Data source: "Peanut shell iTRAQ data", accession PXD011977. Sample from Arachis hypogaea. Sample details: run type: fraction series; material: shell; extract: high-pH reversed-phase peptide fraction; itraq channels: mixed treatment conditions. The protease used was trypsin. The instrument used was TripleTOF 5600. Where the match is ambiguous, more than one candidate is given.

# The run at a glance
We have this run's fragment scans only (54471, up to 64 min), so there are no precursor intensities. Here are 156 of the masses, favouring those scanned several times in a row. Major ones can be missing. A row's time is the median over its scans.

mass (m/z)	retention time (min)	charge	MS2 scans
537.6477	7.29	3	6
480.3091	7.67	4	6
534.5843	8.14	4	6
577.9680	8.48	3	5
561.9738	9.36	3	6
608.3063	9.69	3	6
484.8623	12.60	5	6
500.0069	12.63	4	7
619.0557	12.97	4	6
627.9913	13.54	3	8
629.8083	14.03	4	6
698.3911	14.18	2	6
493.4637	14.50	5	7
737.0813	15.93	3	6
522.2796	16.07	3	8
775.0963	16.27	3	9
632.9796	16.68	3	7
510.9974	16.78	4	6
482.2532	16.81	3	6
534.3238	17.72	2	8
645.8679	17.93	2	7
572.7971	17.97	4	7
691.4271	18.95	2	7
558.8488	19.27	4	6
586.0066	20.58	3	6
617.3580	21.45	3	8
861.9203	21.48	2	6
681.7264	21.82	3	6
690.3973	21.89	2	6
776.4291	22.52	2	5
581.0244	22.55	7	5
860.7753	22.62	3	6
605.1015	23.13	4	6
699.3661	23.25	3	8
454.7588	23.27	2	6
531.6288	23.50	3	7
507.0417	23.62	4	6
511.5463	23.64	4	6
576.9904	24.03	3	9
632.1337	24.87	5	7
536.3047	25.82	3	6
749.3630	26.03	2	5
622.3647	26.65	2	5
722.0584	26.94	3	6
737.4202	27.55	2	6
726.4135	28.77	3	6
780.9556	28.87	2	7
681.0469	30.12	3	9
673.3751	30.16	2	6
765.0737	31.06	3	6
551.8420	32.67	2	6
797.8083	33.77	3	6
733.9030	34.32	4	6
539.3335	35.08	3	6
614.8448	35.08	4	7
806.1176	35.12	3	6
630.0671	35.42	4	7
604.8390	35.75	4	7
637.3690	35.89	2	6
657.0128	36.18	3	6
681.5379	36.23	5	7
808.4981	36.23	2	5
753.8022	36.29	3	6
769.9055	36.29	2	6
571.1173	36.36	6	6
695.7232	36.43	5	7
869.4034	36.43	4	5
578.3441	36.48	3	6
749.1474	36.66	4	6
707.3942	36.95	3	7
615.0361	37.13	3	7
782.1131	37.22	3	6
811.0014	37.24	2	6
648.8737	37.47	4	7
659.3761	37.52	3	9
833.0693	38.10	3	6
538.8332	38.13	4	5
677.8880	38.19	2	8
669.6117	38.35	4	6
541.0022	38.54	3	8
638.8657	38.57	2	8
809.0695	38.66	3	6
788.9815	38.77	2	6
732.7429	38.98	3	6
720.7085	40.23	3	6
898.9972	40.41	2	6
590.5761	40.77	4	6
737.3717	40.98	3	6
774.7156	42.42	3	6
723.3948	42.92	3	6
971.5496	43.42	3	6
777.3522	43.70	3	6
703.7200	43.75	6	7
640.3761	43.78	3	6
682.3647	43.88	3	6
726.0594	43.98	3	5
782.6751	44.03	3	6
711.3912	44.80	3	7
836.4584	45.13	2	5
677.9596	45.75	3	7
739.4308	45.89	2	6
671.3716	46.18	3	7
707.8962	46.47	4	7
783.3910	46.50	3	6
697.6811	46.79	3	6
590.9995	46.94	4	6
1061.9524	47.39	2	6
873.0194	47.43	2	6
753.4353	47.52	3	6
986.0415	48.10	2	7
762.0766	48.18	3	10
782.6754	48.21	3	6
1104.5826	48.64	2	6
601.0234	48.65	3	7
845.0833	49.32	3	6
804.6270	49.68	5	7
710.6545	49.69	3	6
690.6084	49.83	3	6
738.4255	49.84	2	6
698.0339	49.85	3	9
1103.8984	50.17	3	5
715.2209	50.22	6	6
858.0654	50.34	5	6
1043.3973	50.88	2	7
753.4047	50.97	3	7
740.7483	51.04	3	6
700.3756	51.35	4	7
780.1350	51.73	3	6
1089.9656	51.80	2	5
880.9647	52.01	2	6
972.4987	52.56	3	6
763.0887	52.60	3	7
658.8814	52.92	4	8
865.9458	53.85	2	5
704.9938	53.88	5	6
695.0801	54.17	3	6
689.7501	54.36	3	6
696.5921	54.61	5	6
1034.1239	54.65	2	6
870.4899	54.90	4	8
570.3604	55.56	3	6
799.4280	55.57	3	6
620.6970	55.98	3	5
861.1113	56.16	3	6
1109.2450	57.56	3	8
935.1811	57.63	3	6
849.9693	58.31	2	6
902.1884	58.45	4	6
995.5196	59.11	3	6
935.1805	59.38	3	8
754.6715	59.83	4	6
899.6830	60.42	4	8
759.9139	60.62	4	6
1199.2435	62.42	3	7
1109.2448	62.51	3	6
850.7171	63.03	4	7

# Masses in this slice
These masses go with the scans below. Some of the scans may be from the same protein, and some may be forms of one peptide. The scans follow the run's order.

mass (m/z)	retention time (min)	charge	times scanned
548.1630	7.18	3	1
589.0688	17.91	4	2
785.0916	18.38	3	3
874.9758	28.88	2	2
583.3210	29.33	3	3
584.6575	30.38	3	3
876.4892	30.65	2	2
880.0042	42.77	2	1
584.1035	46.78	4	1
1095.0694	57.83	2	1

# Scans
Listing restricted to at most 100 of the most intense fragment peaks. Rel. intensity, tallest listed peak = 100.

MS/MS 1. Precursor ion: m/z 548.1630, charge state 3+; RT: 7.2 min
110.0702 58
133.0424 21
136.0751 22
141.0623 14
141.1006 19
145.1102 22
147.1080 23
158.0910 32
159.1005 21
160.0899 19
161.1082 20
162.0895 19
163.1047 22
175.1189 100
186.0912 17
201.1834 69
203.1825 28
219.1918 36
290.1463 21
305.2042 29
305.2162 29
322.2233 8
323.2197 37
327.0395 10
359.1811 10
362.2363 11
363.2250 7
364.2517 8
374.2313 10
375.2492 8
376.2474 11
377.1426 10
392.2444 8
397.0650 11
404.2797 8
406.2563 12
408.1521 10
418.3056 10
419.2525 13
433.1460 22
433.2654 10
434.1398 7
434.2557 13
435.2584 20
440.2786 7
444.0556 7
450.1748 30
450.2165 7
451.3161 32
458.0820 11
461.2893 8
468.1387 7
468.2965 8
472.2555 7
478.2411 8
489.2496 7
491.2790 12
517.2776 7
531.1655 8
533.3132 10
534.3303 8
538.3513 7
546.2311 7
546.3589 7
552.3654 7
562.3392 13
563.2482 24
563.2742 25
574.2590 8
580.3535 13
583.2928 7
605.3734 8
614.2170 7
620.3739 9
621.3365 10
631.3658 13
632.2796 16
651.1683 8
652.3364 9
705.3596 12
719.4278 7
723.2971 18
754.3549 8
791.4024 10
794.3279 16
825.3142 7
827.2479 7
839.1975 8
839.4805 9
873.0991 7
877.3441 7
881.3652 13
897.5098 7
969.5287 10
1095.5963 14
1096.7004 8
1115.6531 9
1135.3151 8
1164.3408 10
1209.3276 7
Peptide: not identified

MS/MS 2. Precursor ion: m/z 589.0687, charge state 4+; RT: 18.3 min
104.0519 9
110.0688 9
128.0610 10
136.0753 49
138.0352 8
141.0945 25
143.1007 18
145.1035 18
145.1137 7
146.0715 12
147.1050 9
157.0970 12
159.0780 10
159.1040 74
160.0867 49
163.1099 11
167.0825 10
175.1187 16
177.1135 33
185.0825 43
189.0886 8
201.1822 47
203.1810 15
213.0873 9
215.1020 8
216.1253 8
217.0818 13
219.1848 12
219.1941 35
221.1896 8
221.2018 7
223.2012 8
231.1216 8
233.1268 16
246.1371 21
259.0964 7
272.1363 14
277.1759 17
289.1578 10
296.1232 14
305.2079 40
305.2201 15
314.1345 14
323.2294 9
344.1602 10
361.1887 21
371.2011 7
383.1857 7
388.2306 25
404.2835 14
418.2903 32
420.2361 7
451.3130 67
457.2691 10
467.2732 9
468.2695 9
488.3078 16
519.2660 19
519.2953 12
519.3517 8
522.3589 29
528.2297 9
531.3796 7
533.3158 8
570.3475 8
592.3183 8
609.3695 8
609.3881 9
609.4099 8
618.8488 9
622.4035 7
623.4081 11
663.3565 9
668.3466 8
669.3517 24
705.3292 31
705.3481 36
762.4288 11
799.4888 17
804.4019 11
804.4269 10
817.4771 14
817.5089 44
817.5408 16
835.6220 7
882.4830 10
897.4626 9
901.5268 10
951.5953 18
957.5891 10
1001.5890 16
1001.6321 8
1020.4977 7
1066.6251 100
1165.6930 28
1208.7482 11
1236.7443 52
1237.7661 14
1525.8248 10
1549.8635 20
Peptide: [iTRAQ8plex]-VK[iTRAQ8plex]DDVAPSEVDAMVNR (prob. 0.99)
Source protein: Stress-response A/B barrel domain-containing protein (Ahy_A01g001695, A0A445EPD0)
Fragment matches:
104.05: imm M
175.12: y_1
272.14: y_2-NH3
289.16: y_2
296.12: internal PSE-H2O
314.13: internal PSE
344.16: y_6-H2O++
371.20: y_3-NH3
388.23: y_3
404.28: b_1
519.27: y_4
528.23: internal PSEVD
663.36: internal K[iTRAQ8plex]DD
705.33: y_6
762.43: internal K[iTRAQ8plex]DDV
804.40: y_7
882.48: b_11++
951.60: b_3
1020.50: y_9
1066.63: b_4
1165.69: b_5
1208.75: a_6
1236.74: b_6
1549.86: b_9

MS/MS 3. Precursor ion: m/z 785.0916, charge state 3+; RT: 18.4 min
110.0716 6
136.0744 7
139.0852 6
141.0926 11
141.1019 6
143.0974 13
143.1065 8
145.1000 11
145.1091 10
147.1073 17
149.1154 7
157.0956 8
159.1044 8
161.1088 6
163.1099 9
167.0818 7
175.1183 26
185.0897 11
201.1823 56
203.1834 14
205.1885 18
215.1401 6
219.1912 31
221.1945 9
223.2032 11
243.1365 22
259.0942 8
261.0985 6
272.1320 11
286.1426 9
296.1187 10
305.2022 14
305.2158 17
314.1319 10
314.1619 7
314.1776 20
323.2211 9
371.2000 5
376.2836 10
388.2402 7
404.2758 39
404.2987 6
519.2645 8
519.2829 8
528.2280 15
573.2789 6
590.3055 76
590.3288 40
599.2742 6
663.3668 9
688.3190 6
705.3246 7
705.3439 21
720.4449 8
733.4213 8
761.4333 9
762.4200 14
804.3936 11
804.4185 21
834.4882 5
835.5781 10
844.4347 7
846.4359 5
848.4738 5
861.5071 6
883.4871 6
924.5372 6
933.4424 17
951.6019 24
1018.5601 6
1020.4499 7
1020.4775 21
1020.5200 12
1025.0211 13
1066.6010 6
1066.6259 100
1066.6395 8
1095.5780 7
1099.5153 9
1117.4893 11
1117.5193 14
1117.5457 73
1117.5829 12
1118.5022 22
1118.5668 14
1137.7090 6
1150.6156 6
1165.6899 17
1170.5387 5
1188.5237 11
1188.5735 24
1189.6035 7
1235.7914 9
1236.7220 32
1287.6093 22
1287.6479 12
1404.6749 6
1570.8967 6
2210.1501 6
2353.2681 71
The same neutral mass as scan 2, in a different charge state and at about the same time. Recurring here: scan 2's b_4, b_5, b_6, y_1, y_4, y_6, y_7 and y_9.
Peptide: [iTRAQ8plex]-VK[iTRAQ8plex]DDVAPSEVDAMVNR (prob. 0.99)
Source protein: Stress-response A/B barrel domain-containing protein (Ahy_A01g001695, A0A445EPD0)
Fragment matches:
175.12: y_1
272.13: y_2-NH3
314.13: internal PSE
371.20: y_3-NH3
376.28: a_1
404.28: b_1
519.26: y_4
528.23: internal PSEVD
573.28: y_5-NH3
590.31: y_5
688.32: y_6-NH3
705.34: y_6
804.39: y_7
933.44: y_8
951.60: b_3
1020.48: y_9
1066.64: b_4
1099.52: y_10-H2O
1117.52: y_10
1137.71: a_5
1165.69: b_5
1170.54: y_11-H2O
1188.57: y_11
1236.72: b_6
1287.65: y_12
2353.27: prec

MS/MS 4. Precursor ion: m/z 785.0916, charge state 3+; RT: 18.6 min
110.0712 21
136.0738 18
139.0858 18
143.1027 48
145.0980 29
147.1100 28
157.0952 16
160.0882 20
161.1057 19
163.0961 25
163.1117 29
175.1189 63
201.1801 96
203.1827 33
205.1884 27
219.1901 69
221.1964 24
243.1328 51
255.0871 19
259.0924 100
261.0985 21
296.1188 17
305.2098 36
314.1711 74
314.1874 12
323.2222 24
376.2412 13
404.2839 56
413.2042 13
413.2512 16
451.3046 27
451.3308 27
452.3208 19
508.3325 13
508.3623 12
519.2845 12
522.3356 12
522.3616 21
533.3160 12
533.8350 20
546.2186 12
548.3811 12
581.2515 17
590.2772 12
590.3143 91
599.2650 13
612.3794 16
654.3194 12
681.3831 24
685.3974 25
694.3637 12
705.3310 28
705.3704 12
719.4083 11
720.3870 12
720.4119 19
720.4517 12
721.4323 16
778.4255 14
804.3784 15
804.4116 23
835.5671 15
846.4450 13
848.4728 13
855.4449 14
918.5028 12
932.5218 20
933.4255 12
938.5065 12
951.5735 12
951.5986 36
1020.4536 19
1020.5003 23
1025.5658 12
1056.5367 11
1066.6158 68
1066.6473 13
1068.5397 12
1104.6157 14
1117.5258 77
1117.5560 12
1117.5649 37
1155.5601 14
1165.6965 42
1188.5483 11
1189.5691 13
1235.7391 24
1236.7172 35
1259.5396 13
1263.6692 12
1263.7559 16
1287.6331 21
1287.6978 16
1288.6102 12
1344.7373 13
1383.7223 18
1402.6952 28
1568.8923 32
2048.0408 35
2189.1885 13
Same precursor as scan 3 and at about the same time. The peaks in common include scan 3's b_6, y_1, y_5, y_6, y_7, y_10, y_11 and y_12.
Peptide: [iTRAQ8plex]-VK[iTRAQ8plex]DDVAPSEVDAMVNR (prob. 0.99)
Source protein: Stress-response A/B barrel domain-containing protein (Ahy_A01g001695, A0A445EPD0)
Fragment matches:
175.12: y_1
305.21: tag ion
404.28: b_1
413.20: internal PSEV
590.31: y_5
599.27: internal PSEVDA
705.33: y_6
804.41: y_7
951.60: b_3
1066.65: b_4
1117.53: y_10
1165.70: b_5
1188.55: y_11
1236.72: b_6
1287.63: y_12

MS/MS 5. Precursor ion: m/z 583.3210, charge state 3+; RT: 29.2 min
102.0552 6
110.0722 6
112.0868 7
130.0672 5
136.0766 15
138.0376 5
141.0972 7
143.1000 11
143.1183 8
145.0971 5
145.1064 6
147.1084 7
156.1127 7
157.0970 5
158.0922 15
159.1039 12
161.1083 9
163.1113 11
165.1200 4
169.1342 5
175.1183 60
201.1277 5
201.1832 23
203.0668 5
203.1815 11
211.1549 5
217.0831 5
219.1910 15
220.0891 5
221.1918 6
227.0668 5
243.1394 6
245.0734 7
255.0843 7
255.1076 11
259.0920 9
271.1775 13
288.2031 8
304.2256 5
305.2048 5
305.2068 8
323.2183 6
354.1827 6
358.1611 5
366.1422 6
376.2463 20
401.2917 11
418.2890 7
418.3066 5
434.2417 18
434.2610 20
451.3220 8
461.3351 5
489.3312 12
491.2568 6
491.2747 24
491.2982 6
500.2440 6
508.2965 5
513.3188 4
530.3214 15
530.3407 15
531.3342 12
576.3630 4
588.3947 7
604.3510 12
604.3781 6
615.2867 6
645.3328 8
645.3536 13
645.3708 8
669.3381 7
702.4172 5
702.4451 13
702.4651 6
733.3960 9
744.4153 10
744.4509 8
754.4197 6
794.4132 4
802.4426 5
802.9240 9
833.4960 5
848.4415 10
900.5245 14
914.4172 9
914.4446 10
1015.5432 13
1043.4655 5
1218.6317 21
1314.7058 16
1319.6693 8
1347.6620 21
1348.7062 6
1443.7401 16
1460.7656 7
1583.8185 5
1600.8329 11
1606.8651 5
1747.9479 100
Peptide: [iTRAQ8plex]-EGLEDRVDEILR (prob. 0.99)
Source protein: Stress-response A/B barrel domain-containing protein (Ahy_A01g001695, A0A445EPD0)
Fragment matches:
102.06: imm E
112.09: imm R-NH3
158.09: y_1-NH3
175.12: y_1
271.18: y_2-NH3
288.20: y_2
358.16: internal LED
401.29: y_3
434.26: b_1
491.27: b_2
500.24: internal EDRV
530.32: y_4
576.36: a_3
604.35: b_3
645.35: y_5
733.40: b_4
744.42: y_6
848.44: b_5
900.52: y_7
1015.54: y_8
1218.63: b_8
1314.71: y_11
1319.67: a_9
1347.66: b_9
1443.74: b_10-NH3
1460.77: b_10
1747.95: prec

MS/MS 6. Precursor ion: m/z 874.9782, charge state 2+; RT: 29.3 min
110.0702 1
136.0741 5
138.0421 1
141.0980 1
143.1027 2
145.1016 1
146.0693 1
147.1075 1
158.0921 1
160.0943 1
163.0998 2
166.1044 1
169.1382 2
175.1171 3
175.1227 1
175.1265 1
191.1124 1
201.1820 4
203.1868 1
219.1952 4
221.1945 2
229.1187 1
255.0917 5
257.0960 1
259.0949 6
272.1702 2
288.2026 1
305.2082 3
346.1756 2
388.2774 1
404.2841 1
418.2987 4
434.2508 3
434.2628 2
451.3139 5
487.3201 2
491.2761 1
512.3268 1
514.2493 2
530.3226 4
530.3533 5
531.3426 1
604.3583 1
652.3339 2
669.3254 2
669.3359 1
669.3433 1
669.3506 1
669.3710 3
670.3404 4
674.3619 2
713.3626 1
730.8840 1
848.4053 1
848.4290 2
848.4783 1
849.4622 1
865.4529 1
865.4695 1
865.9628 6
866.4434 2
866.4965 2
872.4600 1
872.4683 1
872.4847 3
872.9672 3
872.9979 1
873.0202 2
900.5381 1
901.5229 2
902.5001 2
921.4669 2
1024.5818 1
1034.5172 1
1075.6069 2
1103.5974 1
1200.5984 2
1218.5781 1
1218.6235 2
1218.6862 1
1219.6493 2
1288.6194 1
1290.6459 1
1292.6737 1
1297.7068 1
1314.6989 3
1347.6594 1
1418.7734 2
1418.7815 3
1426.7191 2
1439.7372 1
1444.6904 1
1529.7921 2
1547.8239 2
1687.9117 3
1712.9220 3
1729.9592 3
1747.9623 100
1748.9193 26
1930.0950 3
Peptide: [iTRAQ8plex]-EGLEDRVDEILR isolated at M+1 (prob. 0.90)
Source protein: Stress-response A/B barrel domain-containing protein (Ahy_A01g001695, A0A445EPD0)
Fragment matches:
158.09: y_1-NH3
175.12: y_1
288.20: y_2
434.25: b_1
491.28: b_2
530.32: y_4
604.36: b_3
730.88: b_10++
848.43: b_5
865.47: prec-H2O++
865.96: prec-NH3++
1075.61: a_7
1103.60: b_7
1200.60: b_8-H2O
1218.62: b_8
1314.70: y_11
1347.66: b_9

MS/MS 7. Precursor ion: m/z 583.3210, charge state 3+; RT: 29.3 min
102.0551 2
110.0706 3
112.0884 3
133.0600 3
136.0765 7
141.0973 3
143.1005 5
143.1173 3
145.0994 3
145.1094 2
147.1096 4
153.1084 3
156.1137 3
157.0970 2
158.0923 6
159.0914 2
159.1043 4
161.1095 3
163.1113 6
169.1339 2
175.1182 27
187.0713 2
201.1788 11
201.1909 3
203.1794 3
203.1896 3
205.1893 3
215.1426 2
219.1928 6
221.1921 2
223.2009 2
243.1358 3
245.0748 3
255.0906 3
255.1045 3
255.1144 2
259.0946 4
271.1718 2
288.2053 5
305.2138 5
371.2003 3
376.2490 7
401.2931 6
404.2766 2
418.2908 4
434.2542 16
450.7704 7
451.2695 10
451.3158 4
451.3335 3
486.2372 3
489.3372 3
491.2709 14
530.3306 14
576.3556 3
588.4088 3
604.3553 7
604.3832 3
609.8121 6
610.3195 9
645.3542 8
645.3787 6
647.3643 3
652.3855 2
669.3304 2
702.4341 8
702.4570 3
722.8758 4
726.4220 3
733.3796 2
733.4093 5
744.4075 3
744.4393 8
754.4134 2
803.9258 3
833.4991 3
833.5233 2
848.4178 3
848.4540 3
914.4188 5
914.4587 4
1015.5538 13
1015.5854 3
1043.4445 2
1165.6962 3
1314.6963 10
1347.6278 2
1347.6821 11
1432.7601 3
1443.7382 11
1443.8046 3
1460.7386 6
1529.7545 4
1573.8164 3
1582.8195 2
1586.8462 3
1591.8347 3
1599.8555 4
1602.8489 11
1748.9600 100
Same precursor as scan 5 and at about the same time. Shared peaks include that scan's b_10, y_1, y_2, y_3, y_4, y_5, y_8 and y_11.
Peptide: [iTRAQ8plex]-EGLEDRVDEILR (prob. 0.99)
Source protein: Stress-response A/B barrel domain-containing protein (Ahy_A01g001695, A0A445EPD0)
Fragment matches:
102.06: imm E
158.09: y_1-NH3
175.12: y_1
271.17: y_2-NH3
288.21: y_2
305.21: tag ion
371.20: internal DRV
401.29: y_3
434.25: b_1
450.77: y_7++
491.27: b_2
530.33: y_4
576.36: a_3
604.36: b_3
609.81: b_8++
645.35: y_5
726.42: y_6-H2O
733.41: b_4
744.44: y_6
848.42: b_5
1015.55: y_8
1314.70: y_11
1347.68: b_9
1432.76: a_10
1443.74: b_10-NH3
1460.74: b_10
1573.82: b_11

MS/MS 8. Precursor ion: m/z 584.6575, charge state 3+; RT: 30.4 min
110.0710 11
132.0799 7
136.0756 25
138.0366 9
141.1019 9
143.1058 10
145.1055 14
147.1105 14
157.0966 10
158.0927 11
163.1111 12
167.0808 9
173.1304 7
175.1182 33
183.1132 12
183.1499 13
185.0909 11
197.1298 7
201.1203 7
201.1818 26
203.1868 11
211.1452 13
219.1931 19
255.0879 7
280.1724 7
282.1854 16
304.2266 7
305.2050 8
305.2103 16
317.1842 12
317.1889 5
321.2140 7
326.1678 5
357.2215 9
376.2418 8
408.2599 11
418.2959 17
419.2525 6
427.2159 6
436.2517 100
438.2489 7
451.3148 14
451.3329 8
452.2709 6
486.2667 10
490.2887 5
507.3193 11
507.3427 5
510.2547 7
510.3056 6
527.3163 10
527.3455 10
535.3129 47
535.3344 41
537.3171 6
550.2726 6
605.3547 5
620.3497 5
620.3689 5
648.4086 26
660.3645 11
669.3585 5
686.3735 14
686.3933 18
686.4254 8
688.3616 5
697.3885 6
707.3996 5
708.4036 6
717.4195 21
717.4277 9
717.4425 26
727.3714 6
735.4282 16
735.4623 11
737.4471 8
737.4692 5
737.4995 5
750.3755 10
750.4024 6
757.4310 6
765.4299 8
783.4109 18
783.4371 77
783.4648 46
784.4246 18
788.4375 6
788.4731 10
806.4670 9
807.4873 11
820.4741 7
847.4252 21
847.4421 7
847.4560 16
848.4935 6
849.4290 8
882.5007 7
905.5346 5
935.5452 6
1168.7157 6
Peptide: [iTRAQ8plex]-MVISAVPSIEM[Oxidation]VR (prob. 0.99)
Source protein: glutamate-1-semialdehyde 2,1-aminomutase (Ahy_A03g016588, A0A445E3R9)
Fragment matches:
158.09: y_1-NH3
175.12: y_1
305.21: tag ion
357.22: y_3-CH4SO
408.26: a_1
427.22: internal PSIE
436.25: b_1
486.27: y_4-CH4SO
507.32: a_2
535.31: b_2
550.27: y_4
648.41: b_3
717.43: b_4-H2O
735.43: b_4
750.38: y_6
788.47: b_5-H2O
806.47: b_5
847.44: y_7
882.50: y_8-CH4SO
905.53: b_6

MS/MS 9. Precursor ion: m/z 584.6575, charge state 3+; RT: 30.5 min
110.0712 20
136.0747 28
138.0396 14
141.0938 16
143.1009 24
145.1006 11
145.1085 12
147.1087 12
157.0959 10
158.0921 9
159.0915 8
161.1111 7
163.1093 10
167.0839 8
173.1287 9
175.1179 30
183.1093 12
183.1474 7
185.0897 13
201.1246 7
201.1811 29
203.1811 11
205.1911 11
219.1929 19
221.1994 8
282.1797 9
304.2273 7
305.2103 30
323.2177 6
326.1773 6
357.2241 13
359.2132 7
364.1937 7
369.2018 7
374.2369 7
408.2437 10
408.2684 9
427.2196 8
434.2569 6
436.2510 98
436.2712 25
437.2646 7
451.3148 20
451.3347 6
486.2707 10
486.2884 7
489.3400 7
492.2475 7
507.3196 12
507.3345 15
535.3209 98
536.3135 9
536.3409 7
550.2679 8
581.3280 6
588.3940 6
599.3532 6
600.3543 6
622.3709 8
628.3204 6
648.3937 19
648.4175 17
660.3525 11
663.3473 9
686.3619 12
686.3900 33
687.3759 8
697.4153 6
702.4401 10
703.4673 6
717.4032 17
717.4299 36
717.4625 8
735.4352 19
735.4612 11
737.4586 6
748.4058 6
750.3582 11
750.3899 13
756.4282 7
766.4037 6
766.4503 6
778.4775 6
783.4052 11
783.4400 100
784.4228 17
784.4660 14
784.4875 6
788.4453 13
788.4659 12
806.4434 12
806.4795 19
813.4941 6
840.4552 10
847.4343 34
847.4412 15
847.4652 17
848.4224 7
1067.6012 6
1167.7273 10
The same precursor as scan 8 and at about the same time. Shared peaks include that scan's b_2, b_3, b_4, b_5, y_1, y_4, y_6 and y_7.
Peptide: [iTRAQ8plex]-MVISAVPSIEM[Oxidation]VR (prob. 0.99)
Source protein: glutamate-1-semialdehyde 2,1-aminomutase (Ahy_A03g016588, A0A445E3R9)
Fragment matches:
158.09: y_1-NH3
175.12: y_1
305.21: tag ion
357.22: y_3-CH4SO
427.22: internal PSIE
436.25: b_1
486.27: y_4-CH4SO
507.32: a_2
535.32: b_2
550.27: y_4
599.35: y_5-CH4SO
648.42: b_3
663.35: y_5
717.43: b_4-H2O
735.44: b_4
750.39: y_6
778.48: a_5
783.44: y_7-CH4SO
788.47: b_5-H2O
806.48: b_5
847.43: y_7

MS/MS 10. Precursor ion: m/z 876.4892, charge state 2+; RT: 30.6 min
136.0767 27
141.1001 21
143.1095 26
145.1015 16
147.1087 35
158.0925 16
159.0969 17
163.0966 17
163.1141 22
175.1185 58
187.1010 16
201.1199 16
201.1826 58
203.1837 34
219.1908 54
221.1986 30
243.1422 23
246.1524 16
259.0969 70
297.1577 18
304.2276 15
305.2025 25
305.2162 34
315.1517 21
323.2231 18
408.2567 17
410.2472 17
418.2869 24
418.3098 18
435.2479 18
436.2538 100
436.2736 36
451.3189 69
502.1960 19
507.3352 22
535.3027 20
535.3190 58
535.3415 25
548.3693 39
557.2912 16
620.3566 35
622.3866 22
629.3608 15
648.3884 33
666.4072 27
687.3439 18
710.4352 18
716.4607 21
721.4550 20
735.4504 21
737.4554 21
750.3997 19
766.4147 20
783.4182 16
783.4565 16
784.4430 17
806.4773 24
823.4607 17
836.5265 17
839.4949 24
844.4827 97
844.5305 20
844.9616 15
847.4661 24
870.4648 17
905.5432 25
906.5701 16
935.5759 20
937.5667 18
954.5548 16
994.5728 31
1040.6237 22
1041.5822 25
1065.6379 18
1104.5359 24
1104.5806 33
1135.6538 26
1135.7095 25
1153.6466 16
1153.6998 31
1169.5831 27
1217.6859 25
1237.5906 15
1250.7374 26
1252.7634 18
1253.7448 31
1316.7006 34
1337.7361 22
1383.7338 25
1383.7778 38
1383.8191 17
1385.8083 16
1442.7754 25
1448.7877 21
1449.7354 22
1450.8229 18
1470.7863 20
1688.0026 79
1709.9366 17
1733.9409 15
Same neutral mass as scan 8, in a different charge state and at about the same time. Shared peaks include that scan's b_1, b_2, b_5, b_6 and y_1.
Peptide: [iTRAQ8plex]-MVISAVPSIEM[Oxidation]VR (prob. 0.99)
Source protein: glutamate-1-semialdehyde 2,1-aminomutase (Ahy_A03g016588, A0A445E3R9)
Fragment matches:
158.09: y_1-NH3
175.12: y_1
408.26: a_1
436.25: b_1
507.34: a_2
535.32: b_2
735.45: b_4
806.48: b_5
905.54: b_6
1104.58: y_10
1316.70: y_12

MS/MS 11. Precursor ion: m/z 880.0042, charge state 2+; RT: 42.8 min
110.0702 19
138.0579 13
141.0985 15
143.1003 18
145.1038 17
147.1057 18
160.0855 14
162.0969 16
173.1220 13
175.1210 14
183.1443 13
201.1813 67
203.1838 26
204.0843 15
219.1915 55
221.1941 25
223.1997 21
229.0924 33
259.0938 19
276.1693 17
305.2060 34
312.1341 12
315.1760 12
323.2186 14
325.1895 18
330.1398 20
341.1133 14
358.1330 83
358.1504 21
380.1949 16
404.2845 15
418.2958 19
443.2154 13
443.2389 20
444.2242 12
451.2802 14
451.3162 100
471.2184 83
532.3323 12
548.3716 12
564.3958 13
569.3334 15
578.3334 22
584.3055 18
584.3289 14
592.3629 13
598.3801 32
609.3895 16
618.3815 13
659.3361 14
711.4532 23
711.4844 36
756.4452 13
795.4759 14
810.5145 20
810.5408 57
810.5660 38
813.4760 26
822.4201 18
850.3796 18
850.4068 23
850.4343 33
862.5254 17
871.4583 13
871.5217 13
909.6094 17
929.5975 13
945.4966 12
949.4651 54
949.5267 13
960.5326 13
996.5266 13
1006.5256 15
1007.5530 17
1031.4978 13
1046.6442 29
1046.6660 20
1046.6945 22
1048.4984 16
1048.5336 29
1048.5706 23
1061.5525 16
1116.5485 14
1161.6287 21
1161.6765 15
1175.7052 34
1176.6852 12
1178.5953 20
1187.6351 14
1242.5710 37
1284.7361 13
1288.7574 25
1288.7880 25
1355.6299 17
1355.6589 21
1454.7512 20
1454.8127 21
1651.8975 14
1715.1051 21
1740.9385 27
Peptide: [Acetyl]-SNNIIEHVVLFK[iTRAQ8plex] (prob. 0.99)
Source protein: Stress-response A/B barrel domain-containing protein (Ahy_A01g001695, A0A445EPD0)
Fragment matches:
110.07: imm H
330.14: a_3
341.11: b_3-NH3
358.13: b_3
380.19: internal IEH
451.32: y_1
471.22: b_4
584.31: b_5
598.38: y_2
711.48: y_3
810.54: y_4
850.41: b_7
909.61: y_5
949.47: b_8
1031.50: b_9-NH3
1046.67: y_6
1048.53: b_9
1161.63: b_10
1175.71: y_7
1288.79: y_8

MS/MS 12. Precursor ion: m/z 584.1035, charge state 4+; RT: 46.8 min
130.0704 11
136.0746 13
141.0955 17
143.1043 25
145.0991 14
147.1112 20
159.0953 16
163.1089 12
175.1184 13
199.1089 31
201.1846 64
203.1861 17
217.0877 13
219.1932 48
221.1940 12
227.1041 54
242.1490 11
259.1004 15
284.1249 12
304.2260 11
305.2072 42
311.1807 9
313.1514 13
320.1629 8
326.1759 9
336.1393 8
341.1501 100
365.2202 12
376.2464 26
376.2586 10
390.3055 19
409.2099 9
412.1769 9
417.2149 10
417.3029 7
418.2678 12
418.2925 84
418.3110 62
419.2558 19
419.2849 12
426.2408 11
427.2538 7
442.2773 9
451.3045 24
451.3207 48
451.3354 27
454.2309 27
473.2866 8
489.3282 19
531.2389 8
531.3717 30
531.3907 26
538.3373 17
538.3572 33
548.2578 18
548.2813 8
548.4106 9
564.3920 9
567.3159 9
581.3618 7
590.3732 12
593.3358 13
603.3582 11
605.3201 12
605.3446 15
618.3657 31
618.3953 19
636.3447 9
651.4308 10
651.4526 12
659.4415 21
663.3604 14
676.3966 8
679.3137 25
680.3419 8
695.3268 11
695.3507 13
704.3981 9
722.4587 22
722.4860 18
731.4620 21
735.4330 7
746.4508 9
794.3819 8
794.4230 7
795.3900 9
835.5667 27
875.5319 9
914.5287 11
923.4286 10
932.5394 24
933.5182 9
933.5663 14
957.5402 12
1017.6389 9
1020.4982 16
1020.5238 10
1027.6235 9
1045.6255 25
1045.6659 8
Peptide: [iTRAQ8plex]-ILQSEGIPENILALSK[iTRAQ8plex] (prob. 0.99)
Source protein: DUF7906 domain-containing protein (Ahy_A05g023431, A0A445D3H3)
Fragment matches:
390.31: a_1
418.29: b_1
451.32: y_1
454.23: internal IPEN
531.37: b_2
538.36: y_2
567.32: internal PENIL
651.43: y_3
659.44: b_3
722.46: y_4
835.57: y_5
914.53: b_6-H2O
932.54: b_6
1027.62: b_7-H2O
1045.63: b_7
1045.67: y_7-NH3

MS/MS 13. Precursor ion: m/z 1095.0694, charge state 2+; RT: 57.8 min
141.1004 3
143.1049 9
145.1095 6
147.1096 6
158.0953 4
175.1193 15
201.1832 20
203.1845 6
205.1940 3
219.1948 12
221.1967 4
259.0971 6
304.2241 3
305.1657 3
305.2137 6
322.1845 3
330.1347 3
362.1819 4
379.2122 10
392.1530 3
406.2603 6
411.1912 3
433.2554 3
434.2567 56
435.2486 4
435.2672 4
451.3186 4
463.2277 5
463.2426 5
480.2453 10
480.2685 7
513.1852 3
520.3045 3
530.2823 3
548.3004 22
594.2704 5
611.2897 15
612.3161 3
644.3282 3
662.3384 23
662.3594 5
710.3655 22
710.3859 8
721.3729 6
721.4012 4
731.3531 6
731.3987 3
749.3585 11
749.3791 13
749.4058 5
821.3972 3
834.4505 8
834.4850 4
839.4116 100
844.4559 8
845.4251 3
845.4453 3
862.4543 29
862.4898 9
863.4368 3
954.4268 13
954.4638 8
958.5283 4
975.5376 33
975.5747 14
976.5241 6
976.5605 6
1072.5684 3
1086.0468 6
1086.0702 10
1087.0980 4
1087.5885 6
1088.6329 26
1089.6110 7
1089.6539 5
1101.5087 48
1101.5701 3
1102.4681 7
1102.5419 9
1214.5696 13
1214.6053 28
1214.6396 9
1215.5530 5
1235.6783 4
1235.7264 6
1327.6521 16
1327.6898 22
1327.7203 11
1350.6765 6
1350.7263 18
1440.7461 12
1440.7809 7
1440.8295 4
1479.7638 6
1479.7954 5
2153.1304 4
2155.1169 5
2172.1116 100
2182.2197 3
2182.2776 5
Peptide: [iTRAQ8plex]-ENNSLLIFDEVMTGFR (prob. 0.99)
Source protein: glutamate-1-semialdehyde 2,1-aminomutase (Ahy_A03g016588, A0A445E3R9)
Fragment matches:
158.10: y_1-NH3
175.12: y_1
305.17: y_2-NH3
305.21: tag ion
322.18: y_2
362.18: y_3-NH3
379.21: y_3
406.26: a_1
434.26: b_1
463.23: y_4-NH3
520.30: a_2
530.28: b_2-H2O
548.30: b_2
594.27: y_5-NH3
611.29: y_5
644.33: b_3-H2O
662.34: b_3
710.37: y_6
731.35: b_4-H2O
749.38: b_4
821.40: y_7-H2O
839.41: y_7
844.46: b_5-H2O
845.43: b_5-NH3
862.45: b_5
954.43: y_8
958.53: b_6-NH3
975.54: b_6
1086.07: prec-H2O++
1088.63: b_7
1101.51: y_9
1214.57: y_10
1235.68: b_8
1327.69: y_11
1350.73: b_9
1440.75: y_12
1479.76: b_10

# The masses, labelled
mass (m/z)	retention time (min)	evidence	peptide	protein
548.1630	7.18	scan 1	unlabelled	-
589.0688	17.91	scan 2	[iTRAQ8plex]-VK[iTRAQ8plex]DDVAPSEVDAMVNR	Stress-response A/B barrel domain-containing protein (A0A445EPD0)
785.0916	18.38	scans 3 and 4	[iTRAQ8plex]-VK[iTRAQ8plex]DDVAPSEVDAMVNR	Stress-response A/B barrel domain-containing protein (A0A445EPD0)
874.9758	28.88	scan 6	[iTRAQ8plex]-EGLEDRVDEILR isolated at M+1	Stress-response A/B barrel domain-containing protein (A0A445EPD0)
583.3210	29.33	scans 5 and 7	[iTRAQ8plex]-EGLEDRVDEILR	Stress-response A/B barrel domain-containing protein (A0A445EPD0)
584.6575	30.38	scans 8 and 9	[iTRAQ8plex]-MVISAVPSIEM[Oxidation]VR	glutamate-1-semialdehyde 2,1-aminomutase (A0A445E3R9)
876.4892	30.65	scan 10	[iTRAQ8plex]-MVISAVPSIEM[Oxidation]VR	glutamate-1-semialdehyde 2,1-aminomutase (A0A445E3R9)
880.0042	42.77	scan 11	[Acetyl]-SNNIIEHVVLFK[iTRAQ8plex]	Stress-response A/B barrel domain-containing protein (A0A445EPD0)
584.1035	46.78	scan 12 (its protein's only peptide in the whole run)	[iTRAQ8plex]-ILQSEGIPENILALSK[iTRAQ8plex]	DUF7906 domain-containing protein (A0A445D3H3) (rests on one peptide)
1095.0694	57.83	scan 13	[iTRAQ8plex]-ENNSLLIFDEVMTGFR	glutamate-1-semialdehyde 2,1-aminomutase (A0A445E3R9)

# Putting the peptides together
- Scans 2, 3, 4, 5, 6, 7 and 11: 3 peptides of Stress-response A/B barrel domain-containing protein (Ahy_A01g001695, A0A445EPD0). These scans cover residues 2-29 and 129-140 of its 221 residues.
- Scans 8, 9, 10 and 13: 2 peptides of glutamate-1-semialdehyde 2,1-aminomutase (Ahy_A03g016588, A0A445E3R9). These scans cover residues 141-153 and 272-287 of its 468 residues.